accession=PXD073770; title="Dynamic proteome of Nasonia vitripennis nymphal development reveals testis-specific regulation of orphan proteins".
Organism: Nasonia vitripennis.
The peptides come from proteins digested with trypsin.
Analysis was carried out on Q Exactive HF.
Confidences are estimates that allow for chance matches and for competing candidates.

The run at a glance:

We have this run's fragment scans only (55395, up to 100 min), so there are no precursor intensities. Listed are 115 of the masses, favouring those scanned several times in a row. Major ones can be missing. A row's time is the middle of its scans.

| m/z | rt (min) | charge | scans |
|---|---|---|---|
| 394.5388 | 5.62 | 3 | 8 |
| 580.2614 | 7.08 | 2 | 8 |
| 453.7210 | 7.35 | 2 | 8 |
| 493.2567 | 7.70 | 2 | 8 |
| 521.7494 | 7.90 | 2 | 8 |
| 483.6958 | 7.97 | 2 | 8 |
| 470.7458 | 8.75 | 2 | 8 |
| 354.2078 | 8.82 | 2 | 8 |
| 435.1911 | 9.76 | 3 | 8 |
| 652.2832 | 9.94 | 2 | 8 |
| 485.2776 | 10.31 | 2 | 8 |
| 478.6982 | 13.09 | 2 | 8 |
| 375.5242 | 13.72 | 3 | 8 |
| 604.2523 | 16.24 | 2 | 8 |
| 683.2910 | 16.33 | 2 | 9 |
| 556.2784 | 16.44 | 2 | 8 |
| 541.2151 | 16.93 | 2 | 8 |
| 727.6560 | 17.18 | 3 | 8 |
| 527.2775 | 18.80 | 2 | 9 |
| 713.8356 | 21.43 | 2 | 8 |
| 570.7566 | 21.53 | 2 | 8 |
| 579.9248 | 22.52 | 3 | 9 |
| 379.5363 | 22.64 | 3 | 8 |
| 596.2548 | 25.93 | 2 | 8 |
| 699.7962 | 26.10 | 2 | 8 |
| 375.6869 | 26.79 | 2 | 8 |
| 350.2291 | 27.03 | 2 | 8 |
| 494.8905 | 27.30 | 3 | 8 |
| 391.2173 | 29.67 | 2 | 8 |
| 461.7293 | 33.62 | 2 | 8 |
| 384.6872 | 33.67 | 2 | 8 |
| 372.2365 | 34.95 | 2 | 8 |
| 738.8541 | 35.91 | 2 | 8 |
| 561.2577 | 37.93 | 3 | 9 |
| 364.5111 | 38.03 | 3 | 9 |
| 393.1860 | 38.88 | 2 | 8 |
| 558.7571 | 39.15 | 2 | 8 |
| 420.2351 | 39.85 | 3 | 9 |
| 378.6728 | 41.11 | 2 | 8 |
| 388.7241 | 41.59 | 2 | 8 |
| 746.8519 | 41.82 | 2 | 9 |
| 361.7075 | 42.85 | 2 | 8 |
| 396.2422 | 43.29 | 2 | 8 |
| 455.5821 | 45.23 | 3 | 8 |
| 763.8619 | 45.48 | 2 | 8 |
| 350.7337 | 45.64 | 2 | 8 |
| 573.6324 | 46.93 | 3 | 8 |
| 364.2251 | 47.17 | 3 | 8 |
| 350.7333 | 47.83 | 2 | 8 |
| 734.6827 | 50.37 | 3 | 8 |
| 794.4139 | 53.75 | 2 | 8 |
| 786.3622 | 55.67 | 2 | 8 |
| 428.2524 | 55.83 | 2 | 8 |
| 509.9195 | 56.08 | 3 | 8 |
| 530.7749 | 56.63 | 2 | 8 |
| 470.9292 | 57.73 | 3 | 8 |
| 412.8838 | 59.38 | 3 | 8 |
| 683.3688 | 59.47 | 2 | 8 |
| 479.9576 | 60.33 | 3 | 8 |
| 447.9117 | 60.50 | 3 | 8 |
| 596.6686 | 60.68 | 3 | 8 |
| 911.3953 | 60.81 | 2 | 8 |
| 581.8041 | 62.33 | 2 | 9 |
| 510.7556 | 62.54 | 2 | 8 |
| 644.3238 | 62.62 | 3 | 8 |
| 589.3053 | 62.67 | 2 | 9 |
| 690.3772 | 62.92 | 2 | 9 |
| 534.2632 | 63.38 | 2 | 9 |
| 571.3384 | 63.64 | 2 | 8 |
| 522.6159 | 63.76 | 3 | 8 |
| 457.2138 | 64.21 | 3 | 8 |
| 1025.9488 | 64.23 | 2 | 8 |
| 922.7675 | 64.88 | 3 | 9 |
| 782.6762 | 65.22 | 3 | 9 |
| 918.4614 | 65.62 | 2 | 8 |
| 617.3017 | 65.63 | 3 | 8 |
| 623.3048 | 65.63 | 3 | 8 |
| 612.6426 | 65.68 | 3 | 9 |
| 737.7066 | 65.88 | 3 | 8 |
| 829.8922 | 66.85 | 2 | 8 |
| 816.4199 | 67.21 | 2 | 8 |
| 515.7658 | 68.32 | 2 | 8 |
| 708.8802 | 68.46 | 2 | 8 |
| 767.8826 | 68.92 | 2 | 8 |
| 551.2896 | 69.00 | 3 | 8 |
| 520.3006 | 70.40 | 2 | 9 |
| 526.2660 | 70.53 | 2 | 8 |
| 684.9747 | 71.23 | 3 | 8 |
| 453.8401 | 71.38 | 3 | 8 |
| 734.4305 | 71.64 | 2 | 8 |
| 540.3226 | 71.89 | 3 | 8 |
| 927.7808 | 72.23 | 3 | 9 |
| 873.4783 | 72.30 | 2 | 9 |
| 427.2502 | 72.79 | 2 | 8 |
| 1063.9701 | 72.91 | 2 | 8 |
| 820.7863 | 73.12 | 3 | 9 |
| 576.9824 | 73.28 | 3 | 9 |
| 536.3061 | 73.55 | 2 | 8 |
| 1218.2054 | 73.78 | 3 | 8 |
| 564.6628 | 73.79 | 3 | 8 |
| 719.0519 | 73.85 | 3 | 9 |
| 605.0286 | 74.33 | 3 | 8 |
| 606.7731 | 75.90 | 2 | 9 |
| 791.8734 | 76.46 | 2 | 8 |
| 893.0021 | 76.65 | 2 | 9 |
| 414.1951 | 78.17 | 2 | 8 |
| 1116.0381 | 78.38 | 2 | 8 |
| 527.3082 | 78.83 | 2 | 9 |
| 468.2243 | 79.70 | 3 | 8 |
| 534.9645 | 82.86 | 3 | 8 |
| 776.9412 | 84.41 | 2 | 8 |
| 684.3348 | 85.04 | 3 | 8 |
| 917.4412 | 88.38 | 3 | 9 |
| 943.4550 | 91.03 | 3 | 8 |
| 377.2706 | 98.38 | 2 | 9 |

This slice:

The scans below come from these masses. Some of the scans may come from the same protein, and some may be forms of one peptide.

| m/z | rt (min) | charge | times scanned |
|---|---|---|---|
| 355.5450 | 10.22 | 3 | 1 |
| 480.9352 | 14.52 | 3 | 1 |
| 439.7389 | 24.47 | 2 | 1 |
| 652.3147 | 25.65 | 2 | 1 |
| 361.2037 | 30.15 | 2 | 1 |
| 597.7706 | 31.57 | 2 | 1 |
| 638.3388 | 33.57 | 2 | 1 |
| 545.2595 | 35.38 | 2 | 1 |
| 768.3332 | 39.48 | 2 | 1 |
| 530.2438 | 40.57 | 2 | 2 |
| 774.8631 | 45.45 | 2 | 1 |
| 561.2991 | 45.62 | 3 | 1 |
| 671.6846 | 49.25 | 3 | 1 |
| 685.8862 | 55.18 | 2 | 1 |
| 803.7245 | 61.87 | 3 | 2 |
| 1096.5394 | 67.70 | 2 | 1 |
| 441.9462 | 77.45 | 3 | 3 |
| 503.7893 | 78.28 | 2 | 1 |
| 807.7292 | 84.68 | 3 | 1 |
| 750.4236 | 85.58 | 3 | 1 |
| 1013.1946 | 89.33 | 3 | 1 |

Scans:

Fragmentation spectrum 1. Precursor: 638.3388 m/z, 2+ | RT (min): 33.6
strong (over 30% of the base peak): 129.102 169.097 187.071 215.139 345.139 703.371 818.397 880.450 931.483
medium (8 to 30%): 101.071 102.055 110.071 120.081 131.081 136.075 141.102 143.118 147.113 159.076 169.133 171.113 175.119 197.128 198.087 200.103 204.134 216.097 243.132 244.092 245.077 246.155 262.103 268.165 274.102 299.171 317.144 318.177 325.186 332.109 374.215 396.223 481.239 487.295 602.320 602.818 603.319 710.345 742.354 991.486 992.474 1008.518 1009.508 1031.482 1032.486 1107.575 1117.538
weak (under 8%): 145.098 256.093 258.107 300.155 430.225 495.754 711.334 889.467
Possible peptides:
- APVQGLTQYNGK: 99%
Ions assigned: 147.11 is y1, 204.13 is y2, 318.18 is y3, 481.24 is y4, 710.35 is y6, 880.45 is y8, 1008.52 is y9, 1107.58 is y10, 602.82 is y11 2+, 169.10 is b2, 268.17 is b3, 396.22 is b4, 129.10 is y1-H2O, 991.49 is y9-NH3, 495.75 is y9-H2O 2+, 141.10 is a2, 299.17 is internal QGL, 325.19 is internal PVQ, 101.07 is Q immonium, 136.08 is Y immonium, 603.32 is y11 2+ 13C
Further peaks fit a co-eluting peptide: ASGEIDTDIQAR (2+, m/z 638.31): 159.08 is b2, 175.12 is y1, 216.10 is b3, 246.16 is y2, 345.14 is b4, 374.22 is y3, 487.30 is y4, 602.32 is y5, 703.37 is y6, 818.40 is y7, 931.48 is y8

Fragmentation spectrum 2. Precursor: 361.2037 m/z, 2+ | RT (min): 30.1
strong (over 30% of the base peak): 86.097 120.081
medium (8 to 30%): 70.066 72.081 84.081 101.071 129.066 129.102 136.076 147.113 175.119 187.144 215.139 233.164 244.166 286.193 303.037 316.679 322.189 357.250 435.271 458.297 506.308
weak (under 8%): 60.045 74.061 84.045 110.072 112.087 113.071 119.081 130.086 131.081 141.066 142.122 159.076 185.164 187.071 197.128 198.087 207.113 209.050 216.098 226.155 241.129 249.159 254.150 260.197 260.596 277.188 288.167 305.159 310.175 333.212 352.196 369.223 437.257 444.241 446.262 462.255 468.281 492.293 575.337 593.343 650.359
Possible peptides:
- AGSALFR: 99%
Ions assigned: 175.12 is y1, 322.19 is y2, 435.27 is y3, 506.31 is y4, 593.34 is y5, 650.36 is y6, 129.07 is b2, 216.10 is b3, 305.16 is y2-NH3, 288.17 is y5-H2O 2+, 316.68 is y6-H2O 2+, 198.09 is b3-H2O, 101.07 is a2, 352.20 is prec-H2O 2+, 131.08 is internal SA-CO, 141.07 is internal SA-H2O, 159.08 is internal SA, 60.05 is S immonium, 86.10 is L/I immonium, 112.09 is R-NH3 immonium, 120.08 is F immonium

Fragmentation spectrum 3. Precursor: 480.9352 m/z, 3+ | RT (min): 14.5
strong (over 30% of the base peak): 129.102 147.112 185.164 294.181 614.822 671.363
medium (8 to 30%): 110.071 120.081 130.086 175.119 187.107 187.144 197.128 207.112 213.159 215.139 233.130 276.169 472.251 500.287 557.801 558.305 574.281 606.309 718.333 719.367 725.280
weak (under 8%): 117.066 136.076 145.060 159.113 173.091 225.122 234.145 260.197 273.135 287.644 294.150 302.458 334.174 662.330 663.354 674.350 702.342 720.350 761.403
Possible peptides:
- VLNDSNRPLKER: 90%
Ions assigned: 175.12 is y1, 500.29 is y8 2+, 557.80 is y9 2+, 614.82 is y10 2+, 671.36 is y11 2+, 213.16 is b2, 606.31 is y10-NH3 2+, 185.16 is a2, 558.31 is y9 2+ 13C

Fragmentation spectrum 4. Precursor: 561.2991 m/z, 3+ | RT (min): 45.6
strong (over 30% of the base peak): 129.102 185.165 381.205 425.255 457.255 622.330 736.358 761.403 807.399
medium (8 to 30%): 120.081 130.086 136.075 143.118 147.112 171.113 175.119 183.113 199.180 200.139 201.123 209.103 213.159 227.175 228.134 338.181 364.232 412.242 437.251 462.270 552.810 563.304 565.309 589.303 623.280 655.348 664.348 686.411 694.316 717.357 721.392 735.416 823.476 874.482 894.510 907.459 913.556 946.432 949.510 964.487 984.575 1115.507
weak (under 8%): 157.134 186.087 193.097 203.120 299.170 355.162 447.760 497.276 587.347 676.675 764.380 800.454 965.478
Possible peptides:
- IHEENIAIPTSSIEK selected as M+1: 99%
Ions assigned: 147.11 is y1, 563.30 is y5, 664.35 is y6, 761.40 is y7, 381.21 is y7 2+, 874.48 is y8, 623.28 is b5, 736.36 is b6, 807.40 is b7, 129.10 is y1-H2O, 130.09 is y1-NH3, 299.17 is internal NIA

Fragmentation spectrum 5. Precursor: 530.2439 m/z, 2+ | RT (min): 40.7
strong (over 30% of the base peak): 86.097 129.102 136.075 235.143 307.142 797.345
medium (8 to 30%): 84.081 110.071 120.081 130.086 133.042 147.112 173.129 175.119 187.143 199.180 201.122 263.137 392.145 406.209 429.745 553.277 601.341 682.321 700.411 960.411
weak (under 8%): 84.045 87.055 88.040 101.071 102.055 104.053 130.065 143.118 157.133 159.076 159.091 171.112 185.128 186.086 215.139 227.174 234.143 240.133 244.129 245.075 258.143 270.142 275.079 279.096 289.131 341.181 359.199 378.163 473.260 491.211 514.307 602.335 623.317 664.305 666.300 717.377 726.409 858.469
Possible peptides:
- VYDEFVC(cam)K: 99%
Ions assigned: 147.11 is y1, 307.14 is y2, 406.21 is y3, 553.28 is y4, 682.32 is y5, 797.35 is y6, 960.41 is y7, 263.14 is b2, 378.16 is b3, 129.10 is y1-H2O, 130.09 is y1-NH3, 289.13 is y2-H2O, 664.31 is y5-H2O, 235.14 is a2, 245.08 is internal DE, 279.10 is internal YD, 392.15 is internal DEF, 491.21 is internal DEFV, 84.05 is E-H2O immonium, 84.08 is K-NH3 immonium, 88.04 is D immonium, 102.06 is E immonium, 120.08 is F immonium, 133.04 is C(cam) immonium, 136.08 is Y immonium

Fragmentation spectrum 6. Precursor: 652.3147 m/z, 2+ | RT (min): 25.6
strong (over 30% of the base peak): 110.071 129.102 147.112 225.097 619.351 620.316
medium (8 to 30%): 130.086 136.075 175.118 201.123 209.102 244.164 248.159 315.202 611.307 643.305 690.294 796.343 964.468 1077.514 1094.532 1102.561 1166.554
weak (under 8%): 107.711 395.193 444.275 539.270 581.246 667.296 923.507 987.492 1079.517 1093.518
Possible peptides:
- HSEELAEIM(ox)TK: 99%
Ions assigned: 147.11 is y1, 248.16 is y2, 395.19 is y3, 1079.52 is y9, 1166.55 is y10, 225.10 is b2, 667.30 is b6, 796.34 is b7, 129.10 is y1-H2O, 130.09 is y1-NH3, 1102.56 is y10-CH4SO, 643.31 is prec-H2O 2+, 110.07 is H immonium

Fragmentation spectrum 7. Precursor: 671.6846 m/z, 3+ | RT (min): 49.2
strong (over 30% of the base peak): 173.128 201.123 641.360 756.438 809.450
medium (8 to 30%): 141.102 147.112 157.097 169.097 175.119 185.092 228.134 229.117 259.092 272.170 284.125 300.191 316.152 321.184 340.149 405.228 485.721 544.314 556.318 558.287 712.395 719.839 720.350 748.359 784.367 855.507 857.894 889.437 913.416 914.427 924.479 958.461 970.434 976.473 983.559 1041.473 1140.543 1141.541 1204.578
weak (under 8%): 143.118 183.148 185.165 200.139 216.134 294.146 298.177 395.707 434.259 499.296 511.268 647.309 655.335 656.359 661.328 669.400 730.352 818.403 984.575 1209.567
Possible peptides:
- DLSKNPYASIDPAPPAQTK: 99%
Ions assigned: 147.11 is y1, 544.31 is y5, 641.36 is y6, 321.18 is y6 2+, 712.40 is y7, 809.45 is y8, 405.23 is y8 2+, 924.48 is y9, 229.12 is b2, 316.15 is b3, 558.29 is b5, 655.34 is b6, 818.40 is b7, 889.44 is b8, 976.47 is b9, 1204.58 is b11, 958.46 is b9-H2O, 201.12 is a2, 141.10 is internal PA-CO, 169.10 is internal PA, 216.13 is internal SK, 284.13 is internal DPA
Further peaks fit a co-eluting peptide: EEVQVSLGPQVR (2+, m/z 670.86): 175.12 is y1, 259.09 is b2, 499.30 is y4, 556.32 is y5, 669.40 is y6, 756.44 is y7, 855.51 is y8, 983.56 is y9

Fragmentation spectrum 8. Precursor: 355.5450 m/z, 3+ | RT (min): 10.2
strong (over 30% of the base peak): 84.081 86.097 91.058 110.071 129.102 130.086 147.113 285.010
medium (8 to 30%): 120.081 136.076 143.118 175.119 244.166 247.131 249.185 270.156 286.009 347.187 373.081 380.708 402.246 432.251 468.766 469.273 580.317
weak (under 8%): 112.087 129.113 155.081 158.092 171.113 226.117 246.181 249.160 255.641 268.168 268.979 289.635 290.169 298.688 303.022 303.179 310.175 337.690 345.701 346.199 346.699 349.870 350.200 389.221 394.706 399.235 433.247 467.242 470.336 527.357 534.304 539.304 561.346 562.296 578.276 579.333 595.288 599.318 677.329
Possible peptides:
- KGNTHGPLIK: 90%
Ions assigned: 147.11 is y1, 470.34 is y4, 527.36 is y5, 468.77 is y9 2+, 595.29 is b6, 129.10 is y1-H2O, 130.09 is y1-NH3, 578.28 is b6-NH3, 289.64 is b6-NH3 2+, 394.71 is b8-NH3 2+, 349.87 is prec-NH3 3+, 268.17 is internal GPL, 84.08 is K-NH3 immonium, 86.10 is L/I immonium, 110.07 is H immonium

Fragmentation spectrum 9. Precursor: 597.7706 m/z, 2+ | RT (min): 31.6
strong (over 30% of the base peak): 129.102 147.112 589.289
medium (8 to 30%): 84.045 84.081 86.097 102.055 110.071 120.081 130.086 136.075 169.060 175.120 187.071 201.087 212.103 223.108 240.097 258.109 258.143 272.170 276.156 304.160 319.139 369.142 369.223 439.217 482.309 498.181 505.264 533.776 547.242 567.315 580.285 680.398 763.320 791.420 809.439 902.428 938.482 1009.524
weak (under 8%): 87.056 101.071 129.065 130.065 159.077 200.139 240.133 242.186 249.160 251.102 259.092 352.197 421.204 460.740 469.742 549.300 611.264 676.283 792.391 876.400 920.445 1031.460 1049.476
Possible peptides:
- FGNLSEGADER: 90%
Ions assigned: 175.12 is y1, 304.16 is y2, 547.24 is y5, 676.28 is y6, 763.32 is y7, 876.40 is y8, 319.14 is b3, 84.05 is E-H2O immonium, 86.10 is L/I immonium, 87.06 is N immonium, 102.06 is E immonium, 120.08 is F immonium

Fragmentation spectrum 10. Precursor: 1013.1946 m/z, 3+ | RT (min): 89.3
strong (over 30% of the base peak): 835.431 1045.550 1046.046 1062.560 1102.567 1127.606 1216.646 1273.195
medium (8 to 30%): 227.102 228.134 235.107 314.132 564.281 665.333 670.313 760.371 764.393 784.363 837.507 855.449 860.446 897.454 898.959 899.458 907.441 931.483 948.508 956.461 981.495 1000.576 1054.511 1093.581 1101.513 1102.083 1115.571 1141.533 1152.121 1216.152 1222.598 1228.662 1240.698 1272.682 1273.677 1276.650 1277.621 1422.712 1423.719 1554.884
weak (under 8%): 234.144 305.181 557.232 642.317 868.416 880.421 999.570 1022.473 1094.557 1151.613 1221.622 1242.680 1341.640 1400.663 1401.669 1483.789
Possible peptides:
- LSLELGGNAPYIVFDTADVNLAVTGAMASK: 90%
Ions assigned: 234.14 is y2, 305.18 is y3, 564.28 is y6, 665.33 is y7, 764.39 is y8, 835.43 is y9, 948.51 is y10, 1062.56 is y11, 1276.65 is y13, 855.45 is b9, 1115.57 is b11, 1228.66 is b12, 931.48 is y10-NH3, 228.13 is internal LGG

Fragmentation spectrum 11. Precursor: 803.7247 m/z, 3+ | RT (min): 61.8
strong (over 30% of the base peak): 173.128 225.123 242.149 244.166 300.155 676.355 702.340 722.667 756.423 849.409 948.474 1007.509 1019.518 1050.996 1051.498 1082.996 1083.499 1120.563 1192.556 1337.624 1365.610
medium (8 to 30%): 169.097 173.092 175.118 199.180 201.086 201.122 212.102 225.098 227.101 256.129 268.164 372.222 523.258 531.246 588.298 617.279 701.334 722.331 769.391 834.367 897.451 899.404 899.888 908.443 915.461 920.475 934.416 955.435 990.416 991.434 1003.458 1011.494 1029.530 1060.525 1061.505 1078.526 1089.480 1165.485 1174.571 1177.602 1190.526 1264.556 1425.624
Possible peptides:
- SLPNEEKDNYVTAVFNTDGAPK: 90%
Ions assigned: 244.17 is y2, 372.22 is y4, 588.30 is y6, 702.34 is y7, 849.41 is y8, 948.47 is y9, 1019.52 is y10, 1120.56 is y11, 201.12 is b2, 1190.53 is b10, 1083.50 is b20 2+, 523.26 is b5-H2O, 722.33 is b13-H2O 2+, 173.13 is a2

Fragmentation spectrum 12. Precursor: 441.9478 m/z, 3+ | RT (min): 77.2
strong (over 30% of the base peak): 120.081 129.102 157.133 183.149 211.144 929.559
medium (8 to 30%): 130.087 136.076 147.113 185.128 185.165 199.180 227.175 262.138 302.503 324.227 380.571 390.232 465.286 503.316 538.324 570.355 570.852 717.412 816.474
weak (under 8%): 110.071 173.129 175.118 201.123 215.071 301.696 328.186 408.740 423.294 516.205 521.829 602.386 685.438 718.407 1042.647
Possible peptides:
- AIPILVDVLKDK: 99%
Ions assigned: 147.11 is y1, 262.14 is y2, 390.23 is y3, 503.32 is y4, 602.39 is y5, 301.70 is y5 2+, 717.41 is y6, 816.47 is y7, 408.74 is y7 2+, 929.56 is y8, 465.29 is y8 2+, 1042.65 is y9, 521.83 is y9 2+, 570.36 is y10 2+, 380.57 is y10 3+, 185.13 is b2, 129.10 is y1-H2O, 130.09 is y1-NH3, 157.13 is a2, 183.15 is internal IP-CO, 199.18 is internal IL-CO, 211.14 is internal IP, 227.18 is internal IL, 324.23 is internal IPI, 328.19 is internal LVD, 423.29 is internal PILV, 538.32 is internal PILVD, 570.85 is y10 2+ 13C

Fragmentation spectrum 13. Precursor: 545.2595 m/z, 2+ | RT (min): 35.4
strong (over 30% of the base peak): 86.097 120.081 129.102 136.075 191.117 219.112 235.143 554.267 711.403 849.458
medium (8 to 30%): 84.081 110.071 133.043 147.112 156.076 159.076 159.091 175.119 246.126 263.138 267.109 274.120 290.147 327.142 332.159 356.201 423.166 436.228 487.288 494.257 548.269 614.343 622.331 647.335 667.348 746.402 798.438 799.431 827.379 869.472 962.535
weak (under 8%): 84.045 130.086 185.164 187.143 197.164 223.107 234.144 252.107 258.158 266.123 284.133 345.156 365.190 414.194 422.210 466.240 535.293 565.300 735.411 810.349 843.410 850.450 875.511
Possible peptides:
- YVC(cam)IGNVQH: 99%
Ions assigned: 156.08 is y1, 284.13 is y2, 554.27 is y5, 667.35 is y6, 827.38 is y7, 414.19 is y7 2+, 263.14 is b2, 423.17 is b3, 266.12 is y2-H2O, 267.11 is y2-NH3, 365.19 is y3-H2O, 810.35 is y7-NH3, 235.14 is a2, 84.05 is Q-NH3 immonium, 86.10 is L/I immonium, 110.07 is H immonium, 133.04 is C(cam) immonium, 136.08 is Y immonium
Further peaks fit a co-eluting peptide: AFASPPEAVAK (2+, m/z 544.29): 147.11 is y1, 219.11 is b2, 290.15 is b3, 614.34 is y6, 711.40 is y7, 869.47 is y9

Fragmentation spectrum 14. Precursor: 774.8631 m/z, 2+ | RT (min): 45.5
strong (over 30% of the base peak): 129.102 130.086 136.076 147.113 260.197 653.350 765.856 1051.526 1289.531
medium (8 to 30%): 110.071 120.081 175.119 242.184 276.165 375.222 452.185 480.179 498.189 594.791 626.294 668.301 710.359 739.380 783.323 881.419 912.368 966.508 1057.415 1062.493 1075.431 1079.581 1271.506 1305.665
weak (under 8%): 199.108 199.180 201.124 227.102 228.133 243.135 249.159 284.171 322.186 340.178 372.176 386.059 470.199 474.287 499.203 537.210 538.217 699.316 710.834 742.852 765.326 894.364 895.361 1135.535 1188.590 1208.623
Possible peptides:
- EGSSHGIDEYVDIK: 99%
Ions assigned: 147.11 is y1, 260.20 is y2, 375.22 is y3, 474.29 is y4, 881.42 is y7, 1051.53 is y9, 1188.59 is y10, 594.79 is y10 2+, 498.19 is b5, 668.30 is b7, 783.32 is b8, 912.37 is b9, 1075.43 is b10, 538.22 is b10 2+, 1289.53 is b12, 129.10 is y1-H2O, 130.09 is y1-NH3, 242.18 is y2-H2O, 480.18 is b5-H2O, 537.21 is b6-H2O, 765.33 is b8-H2O, 894.36 is b9-H2O, 1057.42 is b10-H2O, 1271.51 is b12-H2O, 470.20 is a5, 765.86 is prec-H2O 2+, 110.07 is H immonium, 136.08 is Y immonium, 895.36 is b9-H2O 13C

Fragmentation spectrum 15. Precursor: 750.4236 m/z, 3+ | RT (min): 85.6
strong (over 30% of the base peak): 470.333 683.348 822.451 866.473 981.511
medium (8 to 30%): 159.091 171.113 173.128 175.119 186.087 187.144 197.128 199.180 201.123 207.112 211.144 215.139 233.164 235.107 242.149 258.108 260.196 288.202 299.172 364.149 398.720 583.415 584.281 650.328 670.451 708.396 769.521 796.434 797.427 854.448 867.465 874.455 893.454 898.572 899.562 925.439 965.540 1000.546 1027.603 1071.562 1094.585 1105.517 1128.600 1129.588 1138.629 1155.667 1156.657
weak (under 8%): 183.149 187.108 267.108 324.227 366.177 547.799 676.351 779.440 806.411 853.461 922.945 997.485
Possible peptides:
- HEVAFVLGQLQEEVSIPLLK: 99%
Ions assigned: 260.20 is y2, 187.14 is y3 2+, 470.33 is y4, 583.42 is y5, 670.45 is y6, 769.52 is y7, 898.57 is y8, 1027.60 is y9, 1155.67 is y10, 267.11 is b2, 366.18 is b3, 584.28 is b5, 683.35 is b6, 796.43 is b7, 398.72 is b7 2+, 853.46 is b8, 981.51 is b9, 1094.59 is b10, 547.80 is b10 2+, 676.35 is b12 2+, 1138.63 is y10-NH3, 171.11 is internal VA, 173.13 is internal SI-CO, 183.15 is internal IP-CO, 186.09 is internal GQ, 187.11 is internal VS, 201.12 is internal SI, 211.14 is internal IP, 242.15 is internal QL, 258.11 is internal QE, 299.17 is internal LGQ, 324.23 is internal IPL

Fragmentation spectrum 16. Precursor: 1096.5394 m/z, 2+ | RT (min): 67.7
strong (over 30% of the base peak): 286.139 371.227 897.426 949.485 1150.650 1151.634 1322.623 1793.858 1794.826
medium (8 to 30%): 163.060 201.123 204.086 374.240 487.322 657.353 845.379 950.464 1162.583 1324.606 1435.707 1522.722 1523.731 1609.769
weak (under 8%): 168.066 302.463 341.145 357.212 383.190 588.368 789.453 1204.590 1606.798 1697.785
Possible peptides:
- IGDIPSSSIC(cam)NVC(cam)NSTINLK: 99%
Ions assigned: 374.24 is y3, 487.32 is y4, 588.37 is y5, 789.45 is y7, 949.49 is y8, 1162.58 is y10, 1322.62 is y11, 1435.71 is y12, 1522.72 is y13, 1609.77 is y14, 1793.86 is y16, 897.43 is y16 2+, 286.14 is b3, 357.21 is y3-NH3, 201.12 is internal SI, 383.19 is internal GDIP, 1523.73 is y13 13C

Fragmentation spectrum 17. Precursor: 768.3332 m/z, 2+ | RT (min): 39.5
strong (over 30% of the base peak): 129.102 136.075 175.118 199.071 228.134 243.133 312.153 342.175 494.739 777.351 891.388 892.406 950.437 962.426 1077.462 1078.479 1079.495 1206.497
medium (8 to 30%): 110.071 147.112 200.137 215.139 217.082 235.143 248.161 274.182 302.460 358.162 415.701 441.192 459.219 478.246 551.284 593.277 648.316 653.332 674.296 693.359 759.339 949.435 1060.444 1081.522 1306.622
Possible peptides:
- ESLEDANENEMVR: 99%
Ions assigned: 175.12 is y1, 274.18 is y2, 648.32 is y5, 777.35 is y6, 891.39 is y7, 962.43 is y8, 1077.46 is y9, 1206.50 is y10, 217.08 is b2, 1060.44 is y9-NH3, 199.07 is b2-H2O, 312.15 is b3-H2O, 441.19 is b4-H2O, 759.34 is prec-H2O 2+, 215.14 is internal LE-CO, 243.13 is internal LE
Further peaks fit a co-eluting peptide: INNLEEQVDTETK (2+, m/z 766.88): 147.11 is y1, 228.13 is b2, 248.16 is y2, 342.18 is b3, 478.25 is y4, 593.28 is y5, 949.44 is y8, 1078.48 is y9

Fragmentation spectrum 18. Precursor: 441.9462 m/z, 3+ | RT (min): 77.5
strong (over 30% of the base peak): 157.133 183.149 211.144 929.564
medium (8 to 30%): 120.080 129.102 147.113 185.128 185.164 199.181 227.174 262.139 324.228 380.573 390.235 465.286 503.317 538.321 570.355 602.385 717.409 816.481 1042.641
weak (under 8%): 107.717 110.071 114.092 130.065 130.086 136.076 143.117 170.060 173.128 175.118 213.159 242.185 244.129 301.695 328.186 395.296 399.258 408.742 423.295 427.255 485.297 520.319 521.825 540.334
Same precursor as scan 12 and at about the same time. Recurring here: that scan's y7, y7 2+, y8, y8 2+, y9, y9 2+, y10 2+ and y10 3+.
Possible peptides:
- AIPILVDVLKDK: 99%
Ions assigned: 147.11 is y1, 262.14 is y2, 390.24 is y3, 503.32 is y4, 602.39 is y5, 301.70 is y5 2+, 717.41 is y6, 816.48 is y7, 408.74 is y7 2+, 929.56 is y8, 465.29 is y8 2+, 1042.64 is y9, 521.83 is y9 2+, 570.36 is y10 2+, 380.57 is y10 3+, 185.13 is b2, 129.10 is y1-H2O, 130.09 is y1-NH3, 244.13 is y2-H2O, 157.13 is a2, 183.15 is internal IP-CO, 185.16 is internal LV-CO, 199.18 is internal IL-CO, 211.14 is internal IP, 213.16 is internal LV, 227.17 is internal IL, 242.19 is internal LK, 324.23 is internal IPI, 328.19 is internal LVD, 423.30 is internal PILV, 427.26 is internal LVDV, 538.32 is internal PILVD

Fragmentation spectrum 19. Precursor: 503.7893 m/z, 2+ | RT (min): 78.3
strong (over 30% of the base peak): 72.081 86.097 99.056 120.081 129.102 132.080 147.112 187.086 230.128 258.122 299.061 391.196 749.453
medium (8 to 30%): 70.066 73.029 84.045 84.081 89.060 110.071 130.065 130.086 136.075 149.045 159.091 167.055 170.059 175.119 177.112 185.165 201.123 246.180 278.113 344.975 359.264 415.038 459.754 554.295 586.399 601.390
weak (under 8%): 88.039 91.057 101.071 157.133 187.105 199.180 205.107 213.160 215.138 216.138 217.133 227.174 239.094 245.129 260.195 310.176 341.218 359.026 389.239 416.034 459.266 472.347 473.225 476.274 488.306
Possible peptides:
- AWYNLLVK: 99%
Ions assigned: 147.11 is y1, 246.18 is y2, 359.26 is y3, 472.35 is y4, 749.45 is y6, 258.12 is b2, 129.10 is y1-H2O, 130.09 is y1-NH3, 459.75 is y7-NH3 2+, 230.13 is a2, 341.22 is internal NLL, 391.20 is internal YNL, 72.08 is V immonium, 84.08 is K-NH3 immonium, 86.10 is L/I immonium, 136.08 is Y immonium, 159.09 is W immonium

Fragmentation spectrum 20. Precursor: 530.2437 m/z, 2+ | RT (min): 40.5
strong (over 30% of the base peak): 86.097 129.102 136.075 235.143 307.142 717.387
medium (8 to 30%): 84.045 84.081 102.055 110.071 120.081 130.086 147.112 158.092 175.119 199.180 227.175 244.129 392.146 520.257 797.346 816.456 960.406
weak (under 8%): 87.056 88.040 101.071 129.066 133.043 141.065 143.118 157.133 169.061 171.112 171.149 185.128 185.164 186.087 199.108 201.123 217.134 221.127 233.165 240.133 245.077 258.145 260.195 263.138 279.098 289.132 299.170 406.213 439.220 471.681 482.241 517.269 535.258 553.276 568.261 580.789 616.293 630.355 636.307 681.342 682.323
Same precursor as scan 5 and at about the same time. The peaks in common include that scan's b2, y1, y2, y3, y4, y5, y6 and y7.
Possible peptides:
- VYDEFVC(cam)K: 99%
Ions assigned: 147.11 is y1, 307.14 is y2, 406.21 is y3, 553.28 is y4, 682.32 is y5, 797.35 is y6, 960.41 is y7, 263.14 is b2, 129.10 is y1-H2O, 130.09 is y1-NH3, 289.13 is y2-H2O, 235.14 is a2, 392.15 is internal DEF, 84.05 is E-H2O immonium, 84.08 is K-NH3 immonium, 88.04 is D immonium, 102.06 is E immonium, 120.08 is F immonium, 133.04 is C(cam) immonium, 136.08 is Y immonium

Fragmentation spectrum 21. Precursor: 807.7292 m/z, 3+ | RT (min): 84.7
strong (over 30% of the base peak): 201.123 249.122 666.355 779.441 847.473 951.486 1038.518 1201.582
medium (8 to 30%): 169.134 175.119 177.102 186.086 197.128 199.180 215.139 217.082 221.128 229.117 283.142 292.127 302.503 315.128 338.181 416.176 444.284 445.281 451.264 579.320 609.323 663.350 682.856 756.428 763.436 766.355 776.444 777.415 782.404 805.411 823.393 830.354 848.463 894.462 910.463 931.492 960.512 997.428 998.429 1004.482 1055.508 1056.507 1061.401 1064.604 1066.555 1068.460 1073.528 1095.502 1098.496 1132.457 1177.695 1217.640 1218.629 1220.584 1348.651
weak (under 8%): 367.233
Possible peptides:
- ANETPVGLAGYFYSGDISQIYR: 99%
Ions assigned: 175.12 is y1, 338.18 is y2, 451.26 is y3, 579.32 is y4, 666.36 is y5, 779.44 is y6, 894.46 is y7, 951.49 is y8, 1038.52 is y9, 1201.58 is y10, 1348.65 is y11, 186.09 is b2, 315.13 is b3, 416.18 is b4, 782.40 is b8, 910.46 is b10, 1073.53 is b11, 1220.58 is b12, 1055.51 is b11-H2O, 1056.51 is b11-NH3, 169.13 is internal PV-CO, 197.13 is internal PV, 201.12 is internal IS, 229.12 is internal DI, 292.13 is internal AGY, 367.23 is internal PVGL

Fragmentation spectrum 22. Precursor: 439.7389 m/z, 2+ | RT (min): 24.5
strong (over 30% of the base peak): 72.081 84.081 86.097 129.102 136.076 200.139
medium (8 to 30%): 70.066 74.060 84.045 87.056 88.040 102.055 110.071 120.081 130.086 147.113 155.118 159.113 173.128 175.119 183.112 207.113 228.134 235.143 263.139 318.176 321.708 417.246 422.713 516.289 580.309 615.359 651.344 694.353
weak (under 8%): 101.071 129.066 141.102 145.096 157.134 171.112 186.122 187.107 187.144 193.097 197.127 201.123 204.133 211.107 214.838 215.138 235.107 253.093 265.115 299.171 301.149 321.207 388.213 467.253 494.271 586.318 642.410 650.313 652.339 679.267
Possible peptides:
- NLAYVNGK: 99%
Ions assigned: 147.11 is y1, 204.13 is y2, 318.18 is y3, 417.25 is y4, 580.31 is y5, 651.34 is y6, 228.13 is b2, 299.17 is b3, 129.10 is y1-H2O, 130.09 is y1-NH3, 186.12 is y2-H2O, 187.11 is y2-NH3, 301.15 is y3-NH3, 211.11 is b2-NH3, 87.06 is a1, 200.14 is a2, 207.11 is internal AY-CO, 235.11 is internal AY, 235.14 is internal YV-CO, 263.14 is internal YV, 72.08 is V immonium, 84.08 is K-NH3 immonium, 86.10 is L/I immonium, 136.08 is Y immonium

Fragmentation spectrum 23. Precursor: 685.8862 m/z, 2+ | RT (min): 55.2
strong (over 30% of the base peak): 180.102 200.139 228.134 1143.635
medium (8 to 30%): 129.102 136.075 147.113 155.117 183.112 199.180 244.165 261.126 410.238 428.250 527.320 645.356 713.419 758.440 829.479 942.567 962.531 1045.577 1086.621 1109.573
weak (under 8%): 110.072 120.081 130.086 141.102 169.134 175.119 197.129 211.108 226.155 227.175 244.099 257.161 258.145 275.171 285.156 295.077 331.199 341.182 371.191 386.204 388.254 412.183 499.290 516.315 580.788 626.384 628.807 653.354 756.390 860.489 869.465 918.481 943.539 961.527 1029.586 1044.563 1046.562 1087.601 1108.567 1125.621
Possible peptides:
- NIGGSLAIEQIQK: 99%
Ions assigned: 147.11 is y1, 275.17 is y2, 388.25 is y3, 516.32 is y4, 645.36 is y5, 758.44 is y6, 829.48 is y7, 942.57 is y8, 1029.59 is y9, 1086.62 is y10, 1143.64 is y11, 228.13 is b2, 285.16 is b3, 129.10 is y1-H2O, 130.09 is y1-NH3, 258.15 is y2-NH3, 499.29 is y4-NH3, 1125.62 is y11-H2O, 211.11 is b2-NH3, 412.18 is b5-NH3, 200.14 is a2, 257.16 is a3, 371.19 is internal IEQ
Further peaks fit a co-eluting peptide: IM(ox)M(ox)TFSVVPSPK (2+, m/z 684.85): 244.17 is y2, 261.13 is b2, 331.20 is y3, 428.25 is y4, 527.32 is y5, 626.38 is y6, 713.42 is y7, 860.49 is y8, 1108.57 is y10

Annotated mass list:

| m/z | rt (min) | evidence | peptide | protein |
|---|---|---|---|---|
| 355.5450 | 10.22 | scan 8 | KGNTHGPLIK | Aldehyde dehydrogenase domain-containing protein (A0A7M7TBB3) |
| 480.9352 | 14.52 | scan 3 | VLNDSNRPLKER | Deoxyhypusine hydroxylase (A0A7M7QZK5) |
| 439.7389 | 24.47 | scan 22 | NLAYVNGK | Aldehyde dehydrogenase domain-containing protein (A0A7M7TBB3) |
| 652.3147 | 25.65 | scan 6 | HSEELAEIM(ox)TK | Aldehyde dehydrogenase domain-containing protein (A0A7M7TBB3) |
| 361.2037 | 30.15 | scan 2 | AGSALFR | Deoxyhypusine hydroxylase (A0A7M7QZK5) |
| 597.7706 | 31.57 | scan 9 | FGNLSEGADER | Microtubule-actin cross-linking factor 1 (A0A7M7Q4I4) |
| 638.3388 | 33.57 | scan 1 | APVQGLTQYNGK | Uncharacterized protein (A0A7M7LKT4) |
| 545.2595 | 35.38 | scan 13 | YVC(cam)IGNVQH | Aldehyde dehydrogenase domain-containing protein (A0A7M7TBB3) |
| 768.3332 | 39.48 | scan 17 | ESLEDANENEMVR | Deoxyhypusine hydroxylase (A0A7M7QZK5) |
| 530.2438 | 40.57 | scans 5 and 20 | VYDEFVC(cam)K | Aldehyde dehydrogenase domain-containing protein (A0A7M7TBB3) |
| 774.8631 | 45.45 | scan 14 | EGSSHGIDEYVDIK | Aldehyde dehydrogenase domain-containing protein (A0A7M7TBB3) |
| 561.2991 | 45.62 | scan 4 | IHEENIAIPTSSIEK selected as M+1 | Uncharacterized protein (A0A7M7LKT4) |
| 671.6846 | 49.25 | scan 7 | DLSKNPYASIDPAPPAQTK | Deoxyhypusine hydroxylase (A0A7M7QZK5) |
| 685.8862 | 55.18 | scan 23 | NIGGSLAIEQIQK | Deoxyhypusine hydroxylase (A0A7M7QZK5) |
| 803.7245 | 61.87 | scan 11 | SLPNEEKDNYVTAVFNTDGAPK | Uncharacterized protein (A0A7M7LKT4) |
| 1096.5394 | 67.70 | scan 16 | IGDIPSSSIC(cam)NVC(cam)NSTINLK | Uncharacterized protein (A0A7M7LKT4) |
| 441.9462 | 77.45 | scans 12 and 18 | AIPILVDVLKDK | Deoxyhypusine hydroxylase (A0A7M7QZK5) |
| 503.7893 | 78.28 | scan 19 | AWYNLLVK | Aldehyde dehydrogenase domain-containing protein (A0A7M7TBB3) |
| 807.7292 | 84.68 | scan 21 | ANETPVGLAGYFYSGDISQIYR | Aldehyde dehydrogenase domain-containing protein (A0A7M7TBB3) |
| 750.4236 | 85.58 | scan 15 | HEVAFVLGQLQEEVSIPLLK | Deoxyhypusine hydroxylase (A0A7M7QZK5) |
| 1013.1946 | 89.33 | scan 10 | LSLELGGNAPYIVFDTADVNLAVTGAMASK | Aldehyde dehydrogenase domain-containing protein (A0A7M7TBB3) |

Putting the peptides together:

- Scans 1, 4, 11 and 16: 4 peptides of Uncharacterized protein (A0A7M7LKT4). These scans cover residues 200-219, 276-297, 380-391 and 784-798 of its 819 residues.
- Scans 2, 3, 7, 12, 15, 17, 18 and 23: 7 peptides of Deoxyhypusine hydroxylase (116415676, A0A7M7QZK5). These scans cover residues 15-26, 35-47, 72-83, 144-162 and 206-245 of its 305 residues.
- Scans 5, 6, 8, 10, 13, 14, 19, 20, 21 and 22: 9 peptides of Aldehyde dehydrogenase domain-containing protein (100117954, A0A7M7TBB3). These scans cover residues 28-35, 95-113, 272-301, 321-328, 345-354, 429-450 and 485-507 of its 507 residues.